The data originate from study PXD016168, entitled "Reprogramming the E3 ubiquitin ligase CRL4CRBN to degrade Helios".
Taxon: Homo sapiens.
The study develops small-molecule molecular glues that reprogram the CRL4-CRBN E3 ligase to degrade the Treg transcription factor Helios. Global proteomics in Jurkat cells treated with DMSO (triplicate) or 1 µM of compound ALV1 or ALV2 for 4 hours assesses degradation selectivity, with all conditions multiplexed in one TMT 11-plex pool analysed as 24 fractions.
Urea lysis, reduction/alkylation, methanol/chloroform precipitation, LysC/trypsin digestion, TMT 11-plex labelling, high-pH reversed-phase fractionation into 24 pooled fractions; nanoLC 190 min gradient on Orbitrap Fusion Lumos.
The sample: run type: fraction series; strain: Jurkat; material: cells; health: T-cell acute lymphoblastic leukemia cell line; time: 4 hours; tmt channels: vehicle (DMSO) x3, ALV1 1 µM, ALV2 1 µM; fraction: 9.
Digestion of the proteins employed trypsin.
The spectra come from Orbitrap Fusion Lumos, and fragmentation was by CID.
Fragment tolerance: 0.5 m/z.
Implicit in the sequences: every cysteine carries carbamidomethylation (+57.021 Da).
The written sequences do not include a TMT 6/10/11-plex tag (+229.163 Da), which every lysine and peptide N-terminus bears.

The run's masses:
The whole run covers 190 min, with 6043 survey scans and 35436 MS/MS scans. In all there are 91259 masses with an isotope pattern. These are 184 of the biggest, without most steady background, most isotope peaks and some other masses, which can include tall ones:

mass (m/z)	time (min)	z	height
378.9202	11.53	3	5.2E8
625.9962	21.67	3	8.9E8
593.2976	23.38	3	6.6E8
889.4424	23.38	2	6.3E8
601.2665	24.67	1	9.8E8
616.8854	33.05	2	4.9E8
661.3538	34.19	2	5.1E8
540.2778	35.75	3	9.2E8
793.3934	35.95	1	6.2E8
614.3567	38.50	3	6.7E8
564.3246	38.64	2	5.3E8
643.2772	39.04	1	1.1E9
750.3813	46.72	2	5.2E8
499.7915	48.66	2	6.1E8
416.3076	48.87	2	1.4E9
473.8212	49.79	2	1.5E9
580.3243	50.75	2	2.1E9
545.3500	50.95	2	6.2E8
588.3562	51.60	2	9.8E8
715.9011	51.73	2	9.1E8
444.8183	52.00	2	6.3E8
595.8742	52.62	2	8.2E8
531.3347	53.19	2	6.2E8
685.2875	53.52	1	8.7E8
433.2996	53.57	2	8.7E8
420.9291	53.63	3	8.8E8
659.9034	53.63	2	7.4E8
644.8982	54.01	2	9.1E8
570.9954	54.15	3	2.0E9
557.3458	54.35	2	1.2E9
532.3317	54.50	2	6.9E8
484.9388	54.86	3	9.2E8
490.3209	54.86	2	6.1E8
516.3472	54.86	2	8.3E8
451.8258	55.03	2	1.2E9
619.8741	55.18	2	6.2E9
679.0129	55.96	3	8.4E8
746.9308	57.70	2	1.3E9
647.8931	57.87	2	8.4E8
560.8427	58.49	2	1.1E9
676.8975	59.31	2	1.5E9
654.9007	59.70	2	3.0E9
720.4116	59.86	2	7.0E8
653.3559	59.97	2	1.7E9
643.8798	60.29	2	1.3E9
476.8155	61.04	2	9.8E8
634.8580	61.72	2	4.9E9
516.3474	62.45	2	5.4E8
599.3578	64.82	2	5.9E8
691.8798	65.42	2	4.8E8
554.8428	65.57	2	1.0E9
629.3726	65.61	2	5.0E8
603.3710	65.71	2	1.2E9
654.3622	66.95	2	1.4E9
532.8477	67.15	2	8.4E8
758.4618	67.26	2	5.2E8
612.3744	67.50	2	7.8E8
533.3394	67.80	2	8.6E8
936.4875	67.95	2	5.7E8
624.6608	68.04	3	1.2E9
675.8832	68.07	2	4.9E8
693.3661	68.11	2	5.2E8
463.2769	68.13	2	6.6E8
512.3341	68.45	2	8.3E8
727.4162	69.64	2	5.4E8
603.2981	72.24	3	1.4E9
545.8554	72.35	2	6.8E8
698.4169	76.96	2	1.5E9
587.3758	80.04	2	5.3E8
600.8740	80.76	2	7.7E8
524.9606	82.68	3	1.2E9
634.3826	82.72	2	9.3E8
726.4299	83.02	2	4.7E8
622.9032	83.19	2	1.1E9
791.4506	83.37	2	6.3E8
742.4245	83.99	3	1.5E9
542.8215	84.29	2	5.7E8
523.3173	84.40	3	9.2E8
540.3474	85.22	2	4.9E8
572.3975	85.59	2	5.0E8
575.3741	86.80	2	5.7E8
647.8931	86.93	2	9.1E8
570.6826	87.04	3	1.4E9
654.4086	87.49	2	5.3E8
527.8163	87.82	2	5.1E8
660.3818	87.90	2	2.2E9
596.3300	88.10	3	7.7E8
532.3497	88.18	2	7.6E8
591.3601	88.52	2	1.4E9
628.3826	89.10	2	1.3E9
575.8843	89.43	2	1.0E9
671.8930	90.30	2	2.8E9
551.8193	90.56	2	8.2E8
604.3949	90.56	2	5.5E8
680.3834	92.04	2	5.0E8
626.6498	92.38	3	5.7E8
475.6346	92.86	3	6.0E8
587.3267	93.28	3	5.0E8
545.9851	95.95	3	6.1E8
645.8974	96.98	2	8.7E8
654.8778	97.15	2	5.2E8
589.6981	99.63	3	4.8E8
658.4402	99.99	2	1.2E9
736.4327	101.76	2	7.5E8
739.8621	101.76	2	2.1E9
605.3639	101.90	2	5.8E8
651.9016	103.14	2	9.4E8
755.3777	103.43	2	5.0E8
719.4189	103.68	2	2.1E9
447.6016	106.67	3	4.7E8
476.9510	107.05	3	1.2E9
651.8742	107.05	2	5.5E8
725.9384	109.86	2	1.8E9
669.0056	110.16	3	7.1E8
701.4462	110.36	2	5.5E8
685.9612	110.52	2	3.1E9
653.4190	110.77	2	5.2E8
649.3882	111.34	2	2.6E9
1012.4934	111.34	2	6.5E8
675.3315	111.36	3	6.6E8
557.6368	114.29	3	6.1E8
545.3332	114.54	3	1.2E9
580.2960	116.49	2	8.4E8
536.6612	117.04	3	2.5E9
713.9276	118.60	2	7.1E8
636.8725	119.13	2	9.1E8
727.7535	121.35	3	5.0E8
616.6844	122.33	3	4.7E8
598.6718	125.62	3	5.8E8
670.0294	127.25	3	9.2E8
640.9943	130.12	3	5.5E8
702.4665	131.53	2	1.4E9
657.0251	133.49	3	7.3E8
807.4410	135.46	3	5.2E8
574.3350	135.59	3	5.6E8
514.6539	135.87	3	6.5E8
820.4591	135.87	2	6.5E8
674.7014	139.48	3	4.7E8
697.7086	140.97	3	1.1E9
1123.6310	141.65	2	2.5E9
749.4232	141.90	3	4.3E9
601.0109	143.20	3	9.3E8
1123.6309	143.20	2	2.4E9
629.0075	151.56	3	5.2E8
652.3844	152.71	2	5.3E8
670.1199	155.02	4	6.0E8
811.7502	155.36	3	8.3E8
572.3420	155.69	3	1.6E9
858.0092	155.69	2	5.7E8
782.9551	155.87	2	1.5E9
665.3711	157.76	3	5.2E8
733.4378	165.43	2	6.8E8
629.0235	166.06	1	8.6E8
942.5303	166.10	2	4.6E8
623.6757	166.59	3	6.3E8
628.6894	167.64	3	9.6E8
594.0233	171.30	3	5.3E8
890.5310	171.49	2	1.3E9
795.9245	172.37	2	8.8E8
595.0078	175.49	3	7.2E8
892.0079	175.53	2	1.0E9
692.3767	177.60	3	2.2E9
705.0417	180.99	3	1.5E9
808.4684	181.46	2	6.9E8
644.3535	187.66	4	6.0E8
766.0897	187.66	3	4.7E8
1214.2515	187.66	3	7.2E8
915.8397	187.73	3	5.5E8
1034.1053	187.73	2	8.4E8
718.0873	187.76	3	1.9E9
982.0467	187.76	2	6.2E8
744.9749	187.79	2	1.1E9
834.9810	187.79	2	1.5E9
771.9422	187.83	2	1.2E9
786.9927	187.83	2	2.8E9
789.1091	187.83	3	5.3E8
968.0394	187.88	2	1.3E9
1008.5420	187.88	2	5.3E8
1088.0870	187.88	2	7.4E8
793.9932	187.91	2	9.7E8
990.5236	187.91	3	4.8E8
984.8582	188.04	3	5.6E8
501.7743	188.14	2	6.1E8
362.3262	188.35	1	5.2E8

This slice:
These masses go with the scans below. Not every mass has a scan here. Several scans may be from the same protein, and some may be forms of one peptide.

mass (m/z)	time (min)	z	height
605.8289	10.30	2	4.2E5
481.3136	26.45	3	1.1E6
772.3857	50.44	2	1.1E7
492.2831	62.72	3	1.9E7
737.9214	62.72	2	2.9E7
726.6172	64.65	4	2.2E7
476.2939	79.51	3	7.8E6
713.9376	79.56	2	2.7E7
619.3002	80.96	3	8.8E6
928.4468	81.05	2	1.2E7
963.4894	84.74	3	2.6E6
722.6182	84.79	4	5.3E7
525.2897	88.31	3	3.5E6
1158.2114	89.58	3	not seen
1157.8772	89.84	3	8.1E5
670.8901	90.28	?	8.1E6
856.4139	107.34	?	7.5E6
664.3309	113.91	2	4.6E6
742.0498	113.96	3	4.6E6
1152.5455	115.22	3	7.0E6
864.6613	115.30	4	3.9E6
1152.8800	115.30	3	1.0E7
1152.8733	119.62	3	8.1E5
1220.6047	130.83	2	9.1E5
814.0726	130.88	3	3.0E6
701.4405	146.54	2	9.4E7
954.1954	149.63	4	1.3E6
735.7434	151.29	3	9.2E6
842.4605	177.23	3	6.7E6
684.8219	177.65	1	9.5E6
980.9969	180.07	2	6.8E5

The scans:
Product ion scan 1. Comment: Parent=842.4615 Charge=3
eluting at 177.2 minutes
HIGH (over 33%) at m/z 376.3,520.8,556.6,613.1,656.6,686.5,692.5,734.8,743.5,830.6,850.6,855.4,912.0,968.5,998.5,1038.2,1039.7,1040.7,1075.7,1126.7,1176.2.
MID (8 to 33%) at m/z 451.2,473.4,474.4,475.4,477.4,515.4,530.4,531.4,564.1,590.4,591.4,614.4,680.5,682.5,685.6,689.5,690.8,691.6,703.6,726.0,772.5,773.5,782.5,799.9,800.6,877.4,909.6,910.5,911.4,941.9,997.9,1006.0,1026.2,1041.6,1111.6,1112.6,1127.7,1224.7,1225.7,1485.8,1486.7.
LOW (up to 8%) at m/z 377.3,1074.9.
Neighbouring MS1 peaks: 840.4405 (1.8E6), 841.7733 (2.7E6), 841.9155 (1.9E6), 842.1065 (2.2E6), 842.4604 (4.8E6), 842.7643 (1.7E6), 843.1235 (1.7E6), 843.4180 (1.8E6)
Assignment: TLYSTNMALSSSPGISAVQLVR as its M+1 isotope
Est. probability: 80%
Alternatives: TLYSTN(+0.98)MALSSSPGISAVQLVR (prob. 10%)
Either deamidation, or the instrument picked a heavier isotope.
What each peak is, taking the likeliest candidate:
* 515.4 = y_4
* 564.1 = y_11^2
* 685.6 = y_6
* 772.5 = y_7
* 773.5 = y_7 13C
* 877.4 = b_15^2
* 909.6 = b_6
* 1006.0 = b_18^2
* 1039.7 = y_10
* 1111.6 = b_8
* 1126.7 = y_11
* 1127.7 = y_11 13C
* 1224.7 = b_9
* 1485.8 = b_12

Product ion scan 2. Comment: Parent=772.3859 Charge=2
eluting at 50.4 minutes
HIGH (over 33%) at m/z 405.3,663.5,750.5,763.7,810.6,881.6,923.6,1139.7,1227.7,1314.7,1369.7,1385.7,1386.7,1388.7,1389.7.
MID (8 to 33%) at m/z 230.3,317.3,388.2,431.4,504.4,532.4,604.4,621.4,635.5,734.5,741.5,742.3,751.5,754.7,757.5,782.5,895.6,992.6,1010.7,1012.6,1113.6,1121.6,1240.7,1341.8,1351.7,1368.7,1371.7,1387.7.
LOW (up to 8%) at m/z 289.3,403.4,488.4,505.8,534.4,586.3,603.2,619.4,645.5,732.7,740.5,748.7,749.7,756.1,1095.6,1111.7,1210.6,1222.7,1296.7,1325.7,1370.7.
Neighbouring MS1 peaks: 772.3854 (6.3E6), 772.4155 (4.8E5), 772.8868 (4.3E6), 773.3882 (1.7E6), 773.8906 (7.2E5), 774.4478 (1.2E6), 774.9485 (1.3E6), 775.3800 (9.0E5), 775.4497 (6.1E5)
Assignment: SNTMFISETER
Est. probability: 99%
What each peak is:
* 289.3 = a_1
* 317.3 = b_1
* 388.2 = y_3-NH3
* 403.4 = a_2
* 405.3 = y_3
* 431.4 = b_2
* 504.4 = a_3
* 532.4 = b_3
* 534.4 = y_4
* 603.2 = y_5-H2O
* 604.4 = y_5-NH3
* 621.4 = y_5
* 635.5 = a_4
* 645.5 = b_4-H2O
* 663.5 = b_4
* 734.5 = y_6
* 763.7 = precursor-H2O^2
* 782.5 = a_5
* 810.6 = b_5
* 881.6 = y_7
* 895.6 = a_6
* 923.6 = b_6
* 992.6 = b_7-H2O
* 1010.7 = b_7
* 1012.6 = y_8
* 1095.6 = y_9-H2O
* 1111.7 = a_8
* 1113.6 = y_9
* 1121.6 = b_8-H2O
* 1139.7 = b_8
* 1210.6 = y_10-NH3
* 1222.7 = b_9-H2O
* 1227.7 = y_10
* 1240.7 = b_9
* 1341.8 = a_10
* 1351.7 = b_10-H2O
* 1369.7 = b_10
* 1370.7 = b_10 13C

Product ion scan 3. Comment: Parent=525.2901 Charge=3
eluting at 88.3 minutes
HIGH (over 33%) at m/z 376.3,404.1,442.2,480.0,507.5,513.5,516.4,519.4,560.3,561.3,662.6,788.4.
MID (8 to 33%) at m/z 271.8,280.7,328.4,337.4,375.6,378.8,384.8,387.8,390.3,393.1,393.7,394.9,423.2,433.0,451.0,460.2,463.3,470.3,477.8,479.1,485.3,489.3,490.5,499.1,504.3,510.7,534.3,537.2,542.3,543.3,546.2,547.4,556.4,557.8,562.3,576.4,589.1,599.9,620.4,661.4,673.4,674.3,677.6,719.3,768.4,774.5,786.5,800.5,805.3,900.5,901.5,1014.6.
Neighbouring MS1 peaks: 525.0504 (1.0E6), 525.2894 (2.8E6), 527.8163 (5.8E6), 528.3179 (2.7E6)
Assignment: DN(+0.98)TINLIHTFR
Est. probability: 98%
What each peak is:
* 280.7 = y_4^2
* 337.4 = y_5^2
* 393.7 = y_6^2
* 394.9 = b_5^2
* 423.2 = y_3
* 442.2 = b_2-H2O or b_6-H2O^2
* 451.0 = y_7^2
* 460.2 = b_2
* 507.5 = y_8^2
* 519.4 = precursor-H2O^3
* 542.3 = y_4-H2O
* 557.8 = y_9^2
* 560.3 = y_4
* 576.4 = b_8^2
* 673.4 = y_5
* 786.5 = y_6
* 788.4 = b_5
* 900.5 = y_7
* 901.5 = b_6
* 1014.6 = b_7

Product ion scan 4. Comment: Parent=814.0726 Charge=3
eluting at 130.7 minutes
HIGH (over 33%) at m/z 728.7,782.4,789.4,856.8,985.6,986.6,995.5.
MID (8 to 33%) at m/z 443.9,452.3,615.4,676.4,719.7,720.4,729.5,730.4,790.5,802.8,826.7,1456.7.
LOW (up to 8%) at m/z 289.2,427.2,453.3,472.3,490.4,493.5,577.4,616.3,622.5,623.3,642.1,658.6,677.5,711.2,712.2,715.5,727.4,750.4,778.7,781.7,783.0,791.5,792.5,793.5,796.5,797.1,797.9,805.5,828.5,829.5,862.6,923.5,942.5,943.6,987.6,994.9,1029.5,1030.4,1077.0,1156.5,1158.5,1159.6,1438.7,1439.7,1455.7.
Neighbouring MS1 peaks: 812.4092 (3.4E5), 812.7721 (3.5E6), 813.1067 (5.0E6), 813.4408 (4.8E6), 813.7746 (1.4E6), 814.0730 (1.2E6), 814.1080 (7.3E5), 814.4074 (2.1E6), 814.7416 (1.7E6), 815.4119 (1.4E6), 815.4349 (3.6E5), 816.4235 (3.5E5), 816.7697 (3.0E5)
Assignment: ESMVIPVPEAESNVNYYNR
Est. probability: 99%
What each peak is:
* 289.2 = y_2
* 443.9 = b_6^2
* 452.3 = y_3
* 453.3 = y_3 13C
* 577.4 = b_3
* 615.4 = y_4
* 616.3 = y_4 13C
* 642.1 = b_10^2
* 676.4 = b_4
* 677.5 = b_4 13C
* 719.7 = y_12-H2O^2 or y_12-NH3^2
* 728.7 = y_12^2
* 789.4 = b_5
* 790.5 = b_5 13C
* 826.7 = y_14^2
* 828.5 = y_6
* 829.5 = y_6 13C
* 856.8 = b_14^2
* 923.5 = y_16-H2O^2
* 942.5 = y_7
* 985.6 = b_7
* 986.6 = b_7 13C
* 1029.5 = y_8
* 1030.4 = y_8 13C
* 1158.5 = y_9
* 1438.7 = y_12-NH3
* 1455.7 = y_12

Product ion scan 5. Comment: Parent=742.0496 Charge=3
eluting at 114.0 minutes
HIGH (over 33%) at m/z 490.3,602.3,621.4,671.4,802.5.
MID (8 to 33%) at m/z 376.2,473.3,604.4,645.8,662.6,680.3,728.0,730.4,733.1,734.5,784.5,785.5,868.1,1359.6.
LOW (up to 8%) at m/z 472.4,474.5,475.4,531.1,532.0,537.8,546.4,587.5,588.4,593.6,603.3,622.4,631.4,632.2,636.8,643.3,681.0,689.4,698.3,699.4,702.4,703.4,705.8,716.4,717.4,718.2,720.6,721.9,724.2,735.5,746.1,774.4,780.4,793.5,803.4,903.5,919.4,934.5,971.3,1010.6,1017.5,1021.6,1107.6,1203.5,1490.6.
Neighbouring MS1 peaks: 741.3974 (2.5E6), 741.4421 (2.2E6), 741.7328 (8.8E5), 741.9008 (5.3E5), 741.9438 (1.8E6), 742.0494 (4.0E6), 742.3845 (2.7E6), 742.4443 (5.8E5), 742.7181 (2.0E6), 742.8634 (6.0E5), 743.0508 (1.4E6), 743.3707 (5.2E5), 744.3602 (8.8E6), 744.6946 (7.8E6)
Assignment: QETWENGESSLIMNK
Est. probability: 99%
What each peak is:
* 376.2 = y_1
* 472.4 = y_2-H2O
* 473.3 = y_2-NH3
* 490.3 = y_2
* 537.8 = b_7^2
* 588.4 = b_3
* 602.3 = b_8^2
* 604.4 = y_9^2
* 621.4 = y_3
* 622.4 = y_3 13C
* 636.8 = b_9-H2O^2
* 645.8 = b_9^2
* 680.3 = b_10-H2O^2
* 689.4 = b_10^2
* 734.5 = y_4
* 735.5 = y_4 13C
* 774.4 = b_4
* 793.5 = b_12-H2O^2
* 802.5 = b_12^2
* 868.1 = b_13^2
* 903.5 = b_5
* 1017.5 = b_6
* 1021.6 = y_7
* 1203.5 = b_8
* 1359.6 = b_10-H2O
* 1490.6 = b_11

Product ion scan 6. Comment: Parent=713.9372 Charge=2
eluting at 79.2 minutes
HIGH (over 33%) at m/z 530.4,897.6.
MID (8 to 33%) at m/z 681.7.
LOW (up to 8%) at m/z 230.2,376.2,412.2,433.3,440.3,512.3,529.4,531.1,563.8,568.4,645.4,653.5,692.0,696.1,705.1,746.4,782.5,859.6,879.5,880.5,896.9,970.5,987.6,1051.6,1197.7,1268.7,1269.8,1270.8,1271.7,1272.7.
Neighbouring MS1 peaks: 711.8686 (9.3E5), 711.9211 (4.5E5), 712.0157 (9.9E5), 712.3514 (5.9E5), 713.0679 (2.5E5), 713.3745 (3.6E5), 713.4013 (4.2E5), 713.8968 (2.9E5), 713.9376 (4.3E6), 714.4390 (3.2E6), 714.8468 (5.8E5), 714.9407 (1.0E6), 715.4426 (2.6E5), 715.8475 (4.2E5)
Assignment: PIQLTDPGK
Est. probability: 99%
What each peak is:
* 376.2 = y_1
* 412.2 = a_2
* 433.3 = y_2
* 440.3 = b_2
* 512.3 = y_3-H2O
* 530.4 = y_3
* 568.4 = b_3
* 645.4 = y_4
* 681.7 = b_4
* 705.1 = precursor-H2O^2
* 746.4 = y_5
* 782.5 = b_5
* 859.6 = y_6
* 879.5 = b_6-H2O
* 897.6 = b_6
* 970.5 = y_7-NH3
* 987.6 = y_7
* 1051.6 = b_8

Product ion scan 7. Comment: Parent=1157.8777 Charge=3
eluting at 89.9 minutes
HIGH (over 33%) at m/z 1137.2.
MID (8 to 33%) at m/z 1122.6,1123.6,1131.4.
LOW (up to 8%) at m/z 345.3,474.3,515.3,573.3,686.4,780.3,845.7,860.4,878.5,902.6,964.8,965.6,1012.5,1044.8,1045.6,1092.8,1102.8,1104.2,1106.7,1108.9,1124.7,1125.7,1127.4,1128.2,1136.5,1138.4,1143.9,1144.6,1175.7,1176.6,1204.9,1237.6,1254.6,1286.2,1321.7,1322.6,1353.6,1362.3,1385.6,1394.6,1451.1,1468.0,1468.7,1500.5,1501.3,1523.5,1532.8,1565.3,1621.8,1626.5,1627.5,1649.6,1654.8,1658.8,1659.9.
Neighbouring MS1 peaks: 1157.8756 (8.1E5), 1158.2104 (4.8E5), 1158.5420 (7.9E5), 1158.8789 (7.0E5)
Assignment: DEGATGLRPSGTVSCPICM(+15.99)DGYSEIVQNGR
Est. probability: 90%
What each peak is:
* 1122.6 = y_10
* 1123.6 = y_10 13C
* 1175.7 = b_20^2

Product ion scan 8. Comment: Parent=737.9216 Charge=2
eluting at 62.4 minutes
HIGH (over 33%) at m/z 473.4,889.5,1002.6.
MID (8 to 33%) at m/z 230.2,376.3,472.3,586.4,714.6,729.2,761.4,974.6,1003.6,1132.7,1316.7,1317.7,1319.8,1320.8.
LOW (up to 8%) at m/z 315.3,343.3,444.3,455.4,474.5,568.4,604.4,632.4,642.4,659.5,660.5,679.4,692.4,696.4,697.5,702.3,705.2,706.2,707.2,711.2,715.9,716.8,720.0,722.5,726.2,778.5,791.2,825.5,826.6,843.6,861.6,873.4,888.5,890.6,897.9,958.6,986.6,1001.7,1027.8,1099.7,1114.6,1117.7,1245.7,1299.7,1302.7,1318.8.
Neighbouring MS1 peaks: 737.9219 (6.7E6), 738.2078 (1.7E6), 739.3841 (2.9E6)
Assignment: LECEQIPK
Est. probability: 99%
What each peak is:
* 315.3 = a_1
* 343.3 = b_1
* 376.3 = y_1
* 444.3 = a_2
* 472.3 = b_2
* 473.4 = y_2
* 474.5 = y_2 13C
* 586.4 = y_3
* 604.4 = a_3
* 632.4 = b_3
* 696.4 = y_4-H2O
* 697.5 = y_4-NH3
* 714.6 = y_4
* 729.2 = precursor-H2O^2
* 761.4 = b_4
* 826.6 = y_5-NH3
* 843.6 = y_5
* 861.6 = a_5
* 889.5 = b_5
* 890.6 = b_5 13C
* 974.6 = a_6
* 1002.6 = b_6
* 1003.6 = y_6
* 1132.7 = y_7

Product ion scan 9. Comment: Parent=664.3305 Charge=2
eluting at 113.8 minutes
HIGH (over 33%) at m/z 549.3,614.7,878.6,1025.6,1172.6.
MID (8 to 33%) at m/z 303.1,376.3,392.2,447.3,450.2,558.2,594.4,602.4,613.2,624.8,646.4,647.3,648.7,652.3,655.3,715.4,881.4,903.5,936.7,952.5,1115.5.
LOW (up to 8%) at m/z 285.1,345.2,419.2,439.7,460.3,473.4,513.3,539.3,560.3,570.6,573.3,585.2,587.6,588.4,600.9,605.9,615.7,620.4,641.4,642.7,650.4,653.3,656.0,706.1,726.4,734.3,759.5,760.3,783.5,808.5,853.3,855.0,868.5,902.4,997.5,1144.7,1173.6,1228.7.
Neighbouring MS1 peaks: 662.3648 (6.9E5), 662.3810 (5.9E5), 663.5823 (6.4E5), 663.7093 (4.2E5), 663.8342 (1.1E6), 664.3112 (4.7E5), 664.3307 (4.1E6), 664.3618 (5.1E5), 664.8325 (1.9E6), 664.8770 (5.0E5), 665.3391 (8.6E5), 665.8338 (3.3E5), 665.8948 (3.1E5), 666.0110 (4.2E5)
Assignment: DQELYFFH
Est. probability: 99%
What each peak is:
* 285.1 = y_2-H2O
* 303.1 = y_2
* 345.2 = b_1
* 450.2 = y_3
* 473.4 = b_2
* 602.4 = b_3
* 613.2 = y_4
* 655.3 = precursor-H2O^2
* 715.4 = b_4
* 726.4 = y_5
* 878.6 = b_5
* 997.5 = a_6
* 1025.6 = b_6
* 1144.7 = a_7
* 1172.6 = b_7
* 1173.6 = b_7 13C

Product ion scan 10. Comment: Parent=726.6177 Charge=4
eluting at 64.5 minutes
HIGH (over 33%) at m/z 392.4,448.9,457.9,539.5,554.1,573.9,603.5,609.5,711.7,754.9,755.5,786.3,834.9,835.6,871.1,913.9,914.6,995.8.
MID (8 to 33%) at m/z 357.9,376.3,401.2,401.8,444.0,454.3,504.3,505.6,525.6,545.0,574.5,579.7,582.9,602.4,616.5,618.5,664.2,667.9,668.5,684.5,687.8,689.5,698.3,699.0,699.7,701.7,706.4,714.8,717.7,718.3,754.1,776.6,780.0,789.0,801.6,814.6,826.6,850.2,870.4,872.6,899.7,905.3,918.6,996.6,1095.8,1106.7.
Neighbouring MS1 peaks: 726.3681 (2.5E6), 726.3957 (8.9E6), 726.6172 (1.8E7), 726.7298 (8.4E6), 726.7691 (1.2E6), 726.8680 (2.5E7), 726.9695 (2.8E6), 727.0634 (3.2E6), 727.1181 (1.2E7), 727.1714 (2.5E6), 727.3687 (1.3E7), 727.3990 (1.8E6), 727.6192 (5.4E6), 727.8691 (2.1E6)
Assignment: SHLM(+15.99)SLYSACSSEVPHGPVDQK
Est. probability: 99%
What each peak is:
* 357.9 = b_4^2
* 376.3 = y_1
* 401.2 = b_5^2
* 454.3 = b_2
* 457.9 = b_6^2
* 504.3 = y_2
* 539.5 = b_7^2 or a_3
* 554.1 = y_8^2
* 582.9 = b_8^2
* 603.5 = y_9^2
* 618.5 = b_9^2
* 664.2 = y_16^3
* 667.9 = y_10^2
* 698.3 = b_10^2
* 711.7 = y_11^2
* 718.3 = y_4
* 754.9 = y_12^2
* 776.6 = b_12-H2O^2
* 780.0 = y_19^3
* 801.6 = b_5
* 834.9 = y_13^2
* 850.2 = b_13^2
* 870.4 = y_14^2
* 872.6 = y_6
* 899.7 = b_14^2
* 913.9 = y_15^2
* 995.8 = y_16^2
* 1095.8 = y_18^2
* 1106.7 = y_8

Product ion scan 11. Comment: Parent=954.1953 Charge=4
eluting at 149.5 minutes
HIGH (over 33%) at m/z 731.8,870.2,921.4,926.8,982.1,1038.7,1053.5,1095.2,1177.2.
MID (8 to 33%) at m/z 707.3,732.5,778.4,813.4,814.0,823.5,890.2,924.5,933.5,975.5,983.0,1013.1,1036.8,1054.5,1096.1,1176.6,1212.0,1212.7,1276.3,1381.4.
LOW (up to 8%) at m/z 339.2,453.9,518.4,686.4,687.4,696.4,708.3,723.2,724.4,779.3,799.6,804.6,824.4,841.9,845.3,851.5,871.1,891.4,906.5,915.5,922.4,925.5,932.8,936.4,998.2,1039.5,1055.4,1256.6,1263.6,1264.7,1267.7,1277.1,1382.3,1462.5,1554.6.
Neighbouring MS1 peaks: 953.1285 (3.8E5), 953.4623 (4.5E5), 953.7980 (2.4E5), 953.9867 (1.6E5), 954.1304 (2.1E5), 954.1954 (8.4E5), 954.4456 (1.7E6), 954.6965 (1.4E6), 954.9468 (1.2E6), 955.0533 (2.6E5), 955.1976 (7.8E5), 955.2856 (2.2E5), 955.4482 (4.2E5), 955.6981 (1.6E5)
Assignment: N(+0.98)SEYVTEPIQAYIIPSGDAHQSEYIAPCDCR
Est. probability: 90%
What each peak is:
* 707.3 = y_5
* 708.3 = y_5 13C
* 724.4 = b_4
* 731.8 = b_11^2
* 778.4 = y_6
* 779.3 = y_6 13C
* 813.4 = b_12^2
* 823.5 = b_5
* 824.4 = b_5 13C
* 870.2 = b_13^2
* 890.2 = y_15^2
* 906.5 = b_6-H2O
* 921.4 = y_24^3
* 924.5 = b_6
* 925.5 = b_6 13C
* 926.8 = b_14^2
* 933.5 = y_16^2
* 982.1 = y_17^2
* 1038.7 = y_18^2
* 1053.5 = b_7
* 1054.5 = y_8
* 1055.4 = y_8 13C
* 1095.2 = y_19^2
* 1176.6 = y_20^2
* 1212.0 = y_21^2
* 1263.6 = b_9
* 1264.7 = b_9 13C
* 1276.3 = y_22^2
* 1381.4 = y_24^2
* 1462.5 = b_24^2

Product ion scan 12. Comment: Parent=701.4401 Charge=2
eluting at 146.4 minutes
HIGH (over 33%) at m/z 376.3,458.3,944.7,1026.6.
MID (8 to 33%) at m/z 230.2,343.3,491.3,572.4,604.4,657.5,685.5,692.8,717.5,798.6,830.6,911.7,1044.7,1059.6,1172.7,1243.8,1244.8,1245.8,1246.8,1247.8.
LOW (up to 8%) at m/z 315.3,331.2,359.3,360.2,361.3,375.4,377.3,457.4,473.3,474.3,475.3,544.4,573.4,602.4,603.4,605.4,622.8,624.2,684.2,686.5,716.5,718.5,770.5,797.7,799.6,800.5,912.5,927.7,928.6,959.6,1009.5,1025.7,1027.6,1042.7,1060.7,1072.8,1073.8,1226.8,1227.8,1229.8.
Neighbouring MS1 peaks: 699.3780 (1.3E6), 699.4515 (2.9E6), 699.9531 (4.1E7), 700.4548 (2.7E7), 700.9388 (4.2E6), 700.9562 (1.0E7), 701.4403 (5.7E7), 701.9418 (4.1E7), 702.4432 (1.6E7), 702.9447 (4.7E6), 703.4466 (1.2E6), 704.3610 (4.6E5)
Assignment: LDNILLDK
Est. probability: 99%
What each peak is:
* 315.3 = a_1
* 343.3 = b_1
* 376.3 = y_1
* 377.3 = y_1 13C
* 458.3 = b_2
* 491.3 = y_2
* 544.4 = a_3
* 572.4 = b_3
* 573.4 = b_3 13C
* 604.4 = y_3
* 605.4 = y_3 13C
* 657.5 = a_4
* 685.5 = b_4
* 686.5 = b_4 13C
* 692.8 = precursor-H2O^2
* 717.5 = y_4
* 718.5 = y_4 13C
* 770.5 = a_5
* 798.6 = b_5
* 799.6 = b_5 13C
* 830.6 = y_5
* 911.7 = b_6
* 912.5 = b_6 13C
* 927.7 = y_6-NH3
* 928.6 = y_6-NH3 13C
* 944.7 = y_6
* 1009.5 = b_7-NH3
* 1026.6 = b_7
* 1027.6 = b_7 13C
* 1059.6 = y_7
* 1060.7 = y_7 13C

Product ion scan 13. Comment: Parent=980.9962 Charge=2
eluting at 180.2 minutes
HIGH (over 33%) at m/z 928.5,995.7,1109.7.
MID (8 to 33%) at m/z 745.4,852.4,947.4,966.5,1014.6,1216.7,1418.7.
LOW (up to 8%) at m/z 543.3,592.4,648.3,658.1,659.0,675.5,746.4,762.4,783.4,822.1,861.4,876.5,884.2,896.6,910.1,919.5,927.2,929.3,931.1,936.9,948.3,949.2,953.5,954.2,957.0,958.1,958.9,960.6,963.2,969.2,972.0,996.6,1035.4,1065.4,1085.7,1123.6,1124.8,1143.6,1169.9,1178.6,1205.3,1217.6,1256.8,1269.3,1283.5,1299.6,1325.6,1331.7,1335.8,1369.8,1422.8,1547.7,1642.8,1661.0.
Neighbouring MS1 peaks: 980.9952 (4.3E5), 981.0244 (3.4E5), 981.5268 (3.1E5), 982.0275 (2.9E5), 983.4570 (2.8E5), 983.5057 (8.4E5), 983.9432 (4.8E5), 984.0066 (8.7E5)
Assignment: VYGSFLVNPESGYNVS
Est. probability: 99%
What each peak is:
* 783.4 = b_5
* 852.4 = y_8
* 896.6 = b_6
* 966.5 = y_9
* 995.7 = b_7
* 996.6 = b_7 13C
* 1065.4 = y_10
* 1109.7 = b_8
* 1178.6 = y_11
* 1325.6 = y_12
* 1335.8 = b_10
* 1422.8 = b_11
* 1642.8 = b_13

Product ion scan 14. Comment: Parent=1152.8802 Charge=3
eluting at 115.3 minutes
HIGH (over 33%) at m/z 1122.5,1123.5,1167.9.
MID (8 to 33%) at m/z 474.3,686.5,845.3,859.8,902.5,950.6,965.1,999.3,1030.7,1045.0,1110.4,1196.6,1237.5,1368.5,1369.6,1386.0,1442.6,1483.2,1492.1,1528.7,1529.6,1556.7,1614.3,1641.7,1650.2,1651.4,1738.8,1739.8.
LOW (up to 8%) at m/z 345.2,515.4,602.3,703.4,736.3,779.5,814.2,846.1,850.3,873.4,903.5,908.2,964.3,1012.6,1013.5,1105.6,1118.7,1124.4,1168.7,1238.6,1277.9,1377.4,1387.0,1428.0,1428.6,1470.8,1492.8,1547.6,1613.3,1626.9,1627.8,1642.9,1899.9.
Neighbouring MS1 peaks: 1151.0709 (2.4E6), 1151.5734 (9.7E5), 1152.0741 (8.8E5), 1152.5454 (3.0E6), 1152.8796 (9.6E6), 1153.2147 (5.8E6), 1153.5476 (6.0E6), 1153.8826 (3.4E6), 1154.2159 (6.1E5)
Assignment: DEGATGLRPSGTVSCPICMDGYSEIVQN(+0.98)GR
Est. probability: 55%
Alternatives: DEGATGLRPSGTVSCPICMDGYSEIVQNGR as its M+1 isotope (prob. 30%)
Either deamidation, or the instrument picked a heavier isotope.
What each peak is, taking the likeliest candidate:
* 345.2 = b_1
* 474.3 = b_2
* 515.4 = b_8^2
* 602.3 = b_4
* 686.5 = b_12^2
* 703.4 = b_5
* 779.5 = b_14^2
* 850.3 = b_15-H2O^2
* 859.8 = b_15^2
* 873.4 = b_7
* 908.2 = b_16^2
* 950.6 = y_16^2
* 964.3 = b_17^2
* 1012.6 = b_8-NH3
* 1013.5 = b_8-NH3 13C
* 1105.6 = y_10-H2O
* 1110.4 = b_19^2
* 1122.5 = y_20^2
* 1167.9 = b_20^2
* 1277.9 = b_22^2
* 1368.5 = y_25-H2O^2
* 1386.0 = b_24^2
* 1428.6 = y_26^2
* 1442.6 = b_25^2
* 1470.8 = b_13
* 1492.1 = y_28^2 or b_26^2
* 1556.7 = y_29^2
* 1613.3 = b_28^2
* 1641.7 = b_29^2
* 1642.9 = y_14
* 1899.9 = y_16

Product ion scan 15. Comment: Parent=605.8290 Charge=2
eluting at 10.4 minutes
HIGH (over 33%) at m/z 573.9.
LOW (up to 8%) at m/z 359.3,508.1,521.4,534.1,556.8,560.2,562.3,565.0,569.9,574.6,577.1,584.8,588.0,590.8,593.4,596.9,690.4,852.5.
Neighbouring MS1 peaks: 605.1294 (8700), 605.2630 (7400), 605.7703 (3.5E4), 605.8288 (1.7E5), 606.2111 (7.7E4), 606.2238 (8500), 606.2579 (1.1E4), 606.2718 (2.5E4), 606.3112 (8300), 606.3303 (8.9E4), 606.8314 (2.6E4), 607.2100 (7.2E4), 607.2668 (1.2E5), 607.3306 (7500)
Assignment: ESYRDRR
Est. probability: 35%
What each peak is:
* 596.9 = precursor-H2O^2

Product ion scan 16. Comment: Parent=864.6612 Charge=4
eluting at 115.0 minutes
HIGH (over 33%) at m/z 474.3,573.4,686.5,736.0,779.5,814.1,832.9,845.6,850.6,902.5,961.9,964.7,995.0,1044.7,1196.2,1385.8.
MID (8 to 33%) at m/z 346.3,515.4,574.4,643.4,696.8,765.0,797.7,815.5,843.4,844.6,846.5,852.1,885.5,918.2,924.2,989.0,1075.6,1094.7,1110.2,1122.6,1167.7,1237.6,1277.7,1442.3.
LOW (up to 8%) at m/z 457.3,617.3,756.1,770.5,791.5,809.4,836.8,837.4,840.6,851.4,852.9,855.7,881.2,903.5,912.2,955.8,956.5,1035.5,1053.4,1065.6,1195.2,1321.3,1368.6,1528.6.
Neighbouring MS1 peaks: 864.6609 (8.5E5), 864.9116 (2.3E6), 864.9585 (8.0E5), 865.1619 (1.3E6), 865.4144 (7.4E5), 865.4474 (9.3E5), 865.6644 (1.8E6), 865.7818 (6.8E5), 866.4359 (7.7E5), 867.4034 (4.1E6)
Assignment: DEGATGLRPSGTVSCPICMDGYSEIVQNGR
Est. probability: 99%
What each peak is:
* 346.3 = y_3
* 474.3 = y_4 or b_2
* 515.4 = b_8^2
* 573.4 = y_5
* 574.4 = y_5 13C
* 686.5 = y_6
* 736.0 = b_13^2
* 765.0 = y_13^2
* 779.5 = b_14^2
* 815.5 = y_7
* 850.6 = b_15-H2O^2
* 885.5 = y_8-NH3
* 902.5 = y_8
* 903.5 = y_8 13C
* 964.7 = b_17^2
* 995.0 = y_28^3
* 1044.7 = b_18^2
* 1065.6 = y_9
* 1110.2 = b_19^2
* 1122.6 = y_10
* 1167.7 = b_20^2
* 1196.2 = b_21^2
* 1237.6 = y_11
* 1277.7 = b_22^2
* 1321.3 = b_23^2
* 1368.6 = y_12
* 1385.8 = b_24^2
* 1442.3 = b_25^2
* 1528.6 = y_13

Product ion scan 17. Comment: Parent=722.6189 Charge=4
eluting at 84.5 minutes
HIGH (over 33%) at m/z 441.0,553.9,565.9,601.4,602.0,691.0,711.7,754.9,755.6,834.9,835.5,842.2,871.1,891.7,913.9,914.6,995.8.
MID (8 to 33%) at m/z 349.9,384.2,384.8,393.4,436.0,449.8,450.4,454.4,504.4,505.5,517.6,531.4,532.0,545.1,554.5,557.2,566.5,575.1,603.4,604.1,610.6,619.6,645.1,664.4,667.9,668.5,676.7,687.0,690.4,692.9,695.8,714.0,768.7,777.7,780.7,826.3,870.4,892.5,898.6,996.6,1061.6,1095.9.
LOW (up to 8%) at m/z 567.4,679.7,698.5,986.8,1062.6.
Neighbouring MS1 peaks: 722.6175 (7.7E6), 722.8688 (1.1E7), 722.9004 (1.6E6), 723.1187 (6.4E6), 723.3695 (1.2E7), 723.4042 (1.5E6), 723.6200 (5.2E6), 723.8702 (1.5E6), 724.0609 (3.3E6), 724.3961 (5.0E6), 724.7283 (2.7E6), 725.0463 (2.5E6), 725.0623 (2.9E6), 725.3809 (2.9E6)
Relative to scan 10, the neutral mass is about 16.00 Da lighter. Recurring here: scan 10's y_9^2, y_10^2, y_11^2, y_12^2, y_13^2, y_15^2, y_16^2 and y_18^2. Moved by the same mass, divided by the ion's charge: scan 10's b_4^2 to 349.9, b_5^2 to 393.4, b_6^2 to 449.8, b_8^2 to 575.1, b_9^2 to 610.6.
Assignment: SHLMSLYSACSSEVPHGPVDQK
Est. probability: 99%
What each peak is:
* 349.9 = b_4^2
* 393.4 = b_5^2
* 449.8 = b_6^2
* 454.4 = b_2
* 504.4 = y_2
* 505.5 = y_7^2
* 531.4 = b_7^2
* 553.9 = y_8^2
* 557.2 = y_13^3
* 575.1 = b_8^2
* 603.4 = y_9^2
* 610.6 = b_9^2
* 667.9 = y_10^2
* 690.4 = b_10^2
* 698.5 = b_4
* 711.7 = y_11^2
* 754.9 = y_12^2
* 777.7 = b_12^2
* 834.9 = y_13^2
* 842.2 = b_13^2
* 870.4 = y_14^2 or a_6
* 891.7 = b_14^2
* 898.6 = b_6
* 913.9 = y_15^2
* 995.8 = y_16^2
* 1061.6 = b_7
* 1062.6 = b_7 13C
* 1095.9 = y_18^2

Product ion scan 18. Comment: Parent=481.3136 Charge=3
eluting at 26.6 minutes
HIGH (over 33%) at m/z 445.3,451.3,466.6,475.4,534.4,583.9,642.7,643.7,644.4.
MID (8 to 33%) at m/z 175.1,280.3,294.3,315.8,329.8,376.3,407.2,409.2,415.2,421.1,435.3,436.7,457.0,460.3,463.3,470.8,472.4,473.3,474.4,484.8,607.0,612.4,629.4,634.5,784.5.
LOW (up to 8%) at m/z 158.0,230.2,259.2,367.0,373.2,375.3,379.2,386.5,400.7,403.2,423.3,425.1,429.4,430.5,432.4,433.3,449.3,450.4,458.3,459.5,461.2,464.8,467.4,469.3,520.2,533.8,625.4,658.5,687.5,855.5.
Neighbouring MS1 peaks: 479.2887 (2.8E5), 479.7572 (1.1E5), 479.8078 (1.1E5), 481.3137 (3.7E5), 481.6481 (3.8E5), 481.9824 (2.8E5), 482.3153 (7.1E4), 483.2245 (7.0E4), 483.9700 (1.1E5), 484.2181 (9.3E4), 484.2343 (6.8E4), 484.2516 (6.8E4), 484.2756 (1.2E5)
Assignment: KAPNVVVTR
Est. probability: 99%
What each peak is:
* 158.0 = y_1-NH3
* 175.1 = y_1
* 259.2 = y_2-NH3
* 294.3 = b_1^2
* 329.8 = b_2^2
* 375.3 = y_3
* 435.3 = b_4^2
* 474.4 = y_4
* 475.4 = precursor-H2O^3
* 484.8 = b_5^2
* 534.4 = b_6^2
* 583.9 = b_7^2
* 634.5 = b_8^2
* 658.5 = b_2
* 687.5 = y_6
* 784.5 = y_7
* 855.5 = y_8

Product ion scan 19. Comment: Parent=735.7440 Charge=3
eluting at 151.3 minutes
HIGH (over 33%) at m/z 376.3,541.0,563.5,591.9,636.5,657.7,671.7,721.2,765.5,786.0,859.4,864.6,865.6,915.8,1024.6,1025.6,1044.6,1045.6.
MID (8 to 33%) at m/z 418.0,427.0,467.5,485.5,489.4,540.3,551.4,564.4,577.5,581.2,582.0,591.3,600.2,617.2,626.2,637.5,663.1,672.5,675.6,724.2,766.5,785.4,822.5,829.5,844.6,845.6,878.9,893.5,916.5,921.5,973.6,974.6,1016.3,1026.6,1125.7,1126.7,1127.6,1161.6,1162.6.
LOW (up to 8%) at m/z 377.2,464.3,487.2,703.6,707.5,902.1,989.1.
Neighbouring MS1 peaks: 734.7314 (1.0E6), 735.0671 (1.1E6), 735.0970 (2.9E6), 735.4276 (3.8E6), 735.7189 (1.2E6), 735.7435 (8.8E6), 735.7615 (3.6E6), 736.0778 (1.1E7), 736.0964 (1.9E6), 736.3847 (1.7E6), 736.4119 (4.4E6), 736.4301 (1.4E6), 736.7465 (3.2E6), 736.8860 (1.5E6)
Assignment: YAVPALEAHCVEFLK
Est. probability: 99%
What each peak is:
* 376.3 = y_1
* 377.2 = y_1 13C
* 464.3 = b_2
* 487.2 = b_7^2
* 489.4 = y_2
* 563.5 = b_3
* 564.4 = b_3 13C
* 581.2 = y_7^2
* 591.3 = b_9^2
* 617.2 = y_8^2
* 636.5 = y_3
* 637.5 = y_3 13C
* 671.7 = b_10^2
* 703.6 = a_5
* 721.2 = b_11^2
* 765.5 = y_4
* 766.5 = y_4 13C
* 785.4 = b_12^2
* 844.6 = b_6
* 859.4 = b_13^2
* 864.6 = y_5
* 865.6 = y_5 13C
* 915.8 = b_14^2
* 973.6 = b_7
* 974.6 = b_7 13C
* 1024.6 = y_6
* 1044.6 = b_8
* 1161.6 = y_7
* 1162.6 = y_7 13C

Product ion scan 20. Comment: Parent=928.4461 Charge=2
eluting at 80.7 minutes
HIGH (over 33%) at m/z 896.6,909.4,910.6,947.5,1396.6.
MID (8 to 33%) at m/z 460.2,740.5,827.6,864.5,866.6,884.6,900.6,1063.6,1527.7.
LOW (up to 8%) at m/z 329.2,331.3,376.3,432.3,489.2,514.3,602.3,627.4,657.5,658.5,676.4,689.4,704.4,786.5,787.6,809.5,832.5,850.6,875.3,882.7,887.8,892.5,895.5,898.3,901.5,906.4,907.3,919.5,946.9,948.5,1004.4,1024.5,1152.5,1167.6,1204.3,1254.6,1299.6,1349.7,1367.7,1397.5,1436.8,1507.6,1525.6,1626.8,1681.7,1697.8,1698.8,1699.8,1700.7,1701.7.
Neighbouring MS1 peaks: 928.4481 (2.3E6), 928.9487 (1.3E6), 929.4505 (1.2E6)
Assignment: TEPFQDGYSLCPGR
Est. probability: 99%
What each peak is:
* 329.2 = y_3
* 331.3 = b_1
* 432.3 = a_2
* 460.2 = b_2
* 489.2 = y_4
* 602.3 = y_5
* 689.4 = y_6
* 704.4 = b_4
* 832.5 = b_5
* 892.5 = y_8-NH3
* 909.4 = y_8
* 947.5 = b_6
* 948.5 = b_6 13C
* 1004.4 = b_7
* 1024.5 = y_9
* 1152.5 = y_10
* 1167.6 = b_8
* 1254.6 = b_9
* 1349.7 = b_10-H2O
* 1367.7 = b_10
* 1396.6 = y_12
* 1397.5 = y_12 13C
* 1507.6 = y_13-H2O
* 1525.6 = y_13
* 1527.7 = b_11
* 1681.7 = b_13

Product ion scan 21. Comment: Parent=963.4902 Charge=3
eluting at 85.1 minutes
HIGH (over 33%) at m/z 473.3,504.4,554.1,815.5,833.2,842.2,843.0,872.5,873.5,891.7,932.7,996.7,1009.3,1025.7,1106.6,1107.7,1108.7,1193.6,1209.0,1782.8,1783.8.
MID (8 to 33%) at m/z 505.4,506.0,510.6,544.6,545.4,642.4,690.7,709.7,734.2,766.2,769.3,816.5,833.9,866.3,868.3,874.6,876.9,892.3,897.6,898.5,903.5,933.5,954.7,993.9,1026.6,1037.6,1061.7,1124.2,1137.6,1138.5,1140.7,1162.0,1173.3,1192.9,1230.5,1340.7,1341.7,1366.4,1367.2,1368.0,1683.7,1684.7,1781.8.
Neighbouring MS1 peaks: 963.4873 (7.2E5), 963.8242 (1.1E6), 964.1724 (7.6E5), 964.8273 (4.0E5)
Assignment: SHLMSLYSACSSEVPHGPVDQK as its M+1 isotope
Est. probability: 90%
What each peak is:
* 504.4 = y_2
* 554.1 = y_8^2
* 690.7 = b_10^2
* 734.2 = b_11^2
* 815.5 = y_5
* 816.5 = y_5 13C
* 842.2 = b_13^2
* 872.5 = y_6
* 873.5 = y_6 13C
* 891.7 = b_14^2
* 1061.7 = b_7
* 1106.6 = y_8
* 1107.7 = y_8 13C
* 1192.9 = b_20^2
* 1781.8 = b_14

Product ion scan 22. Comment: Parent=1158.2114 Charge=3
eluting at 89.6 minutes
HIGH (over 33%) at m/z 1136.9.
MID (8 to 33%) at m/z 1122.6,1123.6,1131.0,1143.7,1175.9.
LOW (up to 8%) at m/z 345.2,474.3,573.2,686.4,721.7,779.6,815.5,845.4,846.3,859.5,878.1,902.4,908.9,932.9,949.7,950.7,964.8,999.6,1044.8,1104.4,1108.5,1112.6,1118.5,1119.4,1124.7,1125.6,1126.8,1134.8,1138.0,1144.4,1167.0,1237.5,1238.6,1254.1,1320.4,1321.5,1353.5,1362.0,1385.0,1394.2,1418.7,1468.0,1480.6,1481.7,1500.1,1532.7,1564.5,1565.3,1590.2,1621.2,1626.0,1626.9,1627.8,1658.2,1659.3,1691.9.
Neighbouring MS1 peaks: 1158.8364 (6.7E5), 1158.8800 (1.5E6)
Assignment: DEGATGLRPSGTVSCPICM(+15.99)DGYSEIVQNGR as its M+1 isotope
Est. probability: 99%
What each peak is:
* 859.5 = b_15^2
* 964.8 = b_17^2
* 1044.8 = b_18^2
* 1122.6 = y_10
* 1123.6 = y_10 13C
* 1175.9 = b_20^2
* 1564.5 = y_29^2

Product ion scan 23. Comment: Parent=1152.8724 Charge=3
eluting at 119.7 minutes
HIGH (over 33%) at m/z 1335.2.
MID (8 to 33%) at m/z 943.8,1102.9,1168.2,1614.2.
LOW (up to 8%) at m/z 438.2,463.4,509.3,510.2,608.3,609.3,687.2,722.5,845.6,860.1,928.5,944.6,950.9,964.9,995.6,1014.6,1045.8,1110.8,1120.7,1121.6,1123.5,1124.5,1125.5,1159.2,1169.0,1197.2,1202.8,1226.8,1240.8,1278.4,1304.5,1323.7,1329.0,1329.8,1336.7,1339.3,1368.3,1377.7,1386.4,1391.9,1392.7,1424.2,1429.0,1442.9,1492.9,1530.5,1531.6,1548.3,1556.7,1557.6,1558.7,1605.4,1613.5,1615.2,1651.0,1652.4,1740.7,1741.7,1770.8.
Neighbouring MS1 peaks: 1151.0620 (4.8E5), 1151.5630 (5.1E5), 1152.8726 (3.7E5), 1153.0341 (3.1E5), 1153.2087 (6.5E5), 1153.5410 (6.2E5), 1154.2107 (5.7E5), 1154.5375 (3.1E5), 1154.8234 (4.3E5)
Assignment: DEGATGLRPSGTVSCPICMDGYSEIVQN(+0.98)GR
Est. probability: 30%
What each peak is:
* 1123.5 = y_10
* 1124.5 = y_10 13C
* 1557.6 = b_14
* 1558.7 = b_14 13C

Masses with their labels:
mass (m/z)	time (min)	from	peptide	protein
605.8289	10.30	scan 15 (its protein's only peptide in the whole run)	ESYRDRR (only a guess)	SYNM, if the peptide is right (rests on one peptide)
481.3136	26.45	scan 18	KAPNVVVTR	ARHGDIB
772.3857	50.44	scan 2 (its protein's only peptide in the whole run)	SNTMFISETER	SENP5 (rests on one peptide)
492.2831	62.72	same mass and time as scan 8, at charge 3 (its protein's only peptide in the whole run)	LECEQIPK	ZC3H8 (rests on one peptide)
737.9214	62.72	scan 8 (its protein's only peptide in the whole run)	LECEQIPK	ZC3H8 (rests on one peptide)
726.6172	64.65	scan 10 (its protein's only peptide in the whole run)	SHLM(+15.99)SLYSACSSEVPHGPVDQK	BAG2 (rests on one peptide)
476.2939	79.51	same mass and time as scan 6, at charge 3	PIQLTDPGK	RCL1
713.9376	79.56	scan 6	PIQLTDPGK	RCL1
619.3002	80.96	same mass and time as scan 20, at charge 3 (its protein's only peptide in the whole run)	TEPFQDGYSLCPGR	STK17A (rests on one peptide)
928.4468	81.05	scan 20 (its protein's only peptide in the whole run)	TEPFQDGYSLCPGR	STK17A (rests on one peptide)
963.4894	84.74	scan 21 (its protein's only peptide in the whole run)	SHLMSLYSACSSEVPHGPVDQK as its M+1 isotope	BAG2 (rests on one peptide)
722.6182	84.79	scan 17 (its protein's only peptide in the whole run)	SHLMSLYSACSSEVPHGPVDQK	BAG2 (rests on one peptide)
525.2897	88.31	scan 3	DN(+0.98)TINLIHTFR	ARPC2
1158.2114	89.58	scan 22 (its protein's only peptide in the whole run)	DEGATGLRPSGTVSCPICM(+15.99)DGYSEIVQNGR as its M+1 isotope	RNF4 (rests on one peptide)
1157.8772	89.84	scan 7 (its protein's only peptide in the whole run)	DEGATGLRPSGTVSCPICM(+15.99)DGYSEIVQNGR	RNF4 (rests on one peptide)
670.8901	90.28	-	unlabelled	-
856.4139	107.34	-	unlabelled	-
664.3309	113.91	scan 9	DQELYFFH	TARS1
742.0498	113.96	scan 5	QETWENGESSLIMNK	ZBTB10
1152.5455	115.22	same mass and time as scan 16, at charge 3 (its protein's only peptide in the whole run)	DEGATGLRPSGTVSCPICMDGYSEIVQNGR	RNF4 (rests on one peptide)
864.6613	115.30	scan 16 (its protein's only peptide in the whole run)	DEGATGLRPSGTVSCPICMDGYSEIVQNGR	RNF4 (rests on one peptide)
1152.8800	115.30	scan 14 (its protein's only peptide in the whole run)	DEGATGLRPSGTVSCPICMDGYSEIVQN(+0.98)GR (uncertain)	RNF4 (rests on one peptide)
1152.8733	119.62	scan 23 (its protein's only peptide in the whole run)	DEGATGLRPSGTVSCPICMDGYSEIVQN(+0.98)GR (only a guess)	RNF4, if the peptide is right (rests on one peptide)
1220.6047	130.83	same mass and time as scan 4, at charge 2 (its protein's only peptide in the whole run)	ESMVIPVPEAESNVNYYNR	EPC2 (rests on one peptide)
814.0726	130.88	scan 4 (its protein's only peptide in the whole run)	ESMVIPVPEAESNVNYYNR	EPC2 (rests on one peptide)
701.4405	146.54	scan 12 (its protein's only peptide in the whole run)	LDNILLDK	PRKCQ (rests on one peptide)
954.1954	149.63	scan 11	N(+0.98)SEYVTEPIQAYIIPSGDAHQSEYIAPCDCR	XPNPEP1 (or a close relative)
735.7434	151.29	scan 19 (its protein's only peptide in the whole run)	YAVPALEAHCVEFLK	BTBD2 (rests on one peptide)
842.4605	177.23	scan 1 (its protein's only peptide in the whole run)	TLYSTNMALSSSPGISAVQLVR as its M+1 isotope (uncertain)	EPC2 (rests on one peptide)
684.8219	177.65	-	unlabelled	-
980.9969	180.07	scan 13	VYGSFLVNPESGYNVS	ARPC2

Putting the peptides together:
- Scans 1 and 4: 2 peptides of Enhancer of polycomb homolog 2 (EPC2, Q52LR7). These scans cover residues 70-88 and 677-698 of its 807 residues.
- Scans 3 and 13: 2 peptides of Actin-related protein 2/3 complex subunit 2 (ARPC2, O15144). These scans cover residues 79-94 and 238-248 of its 300 residues.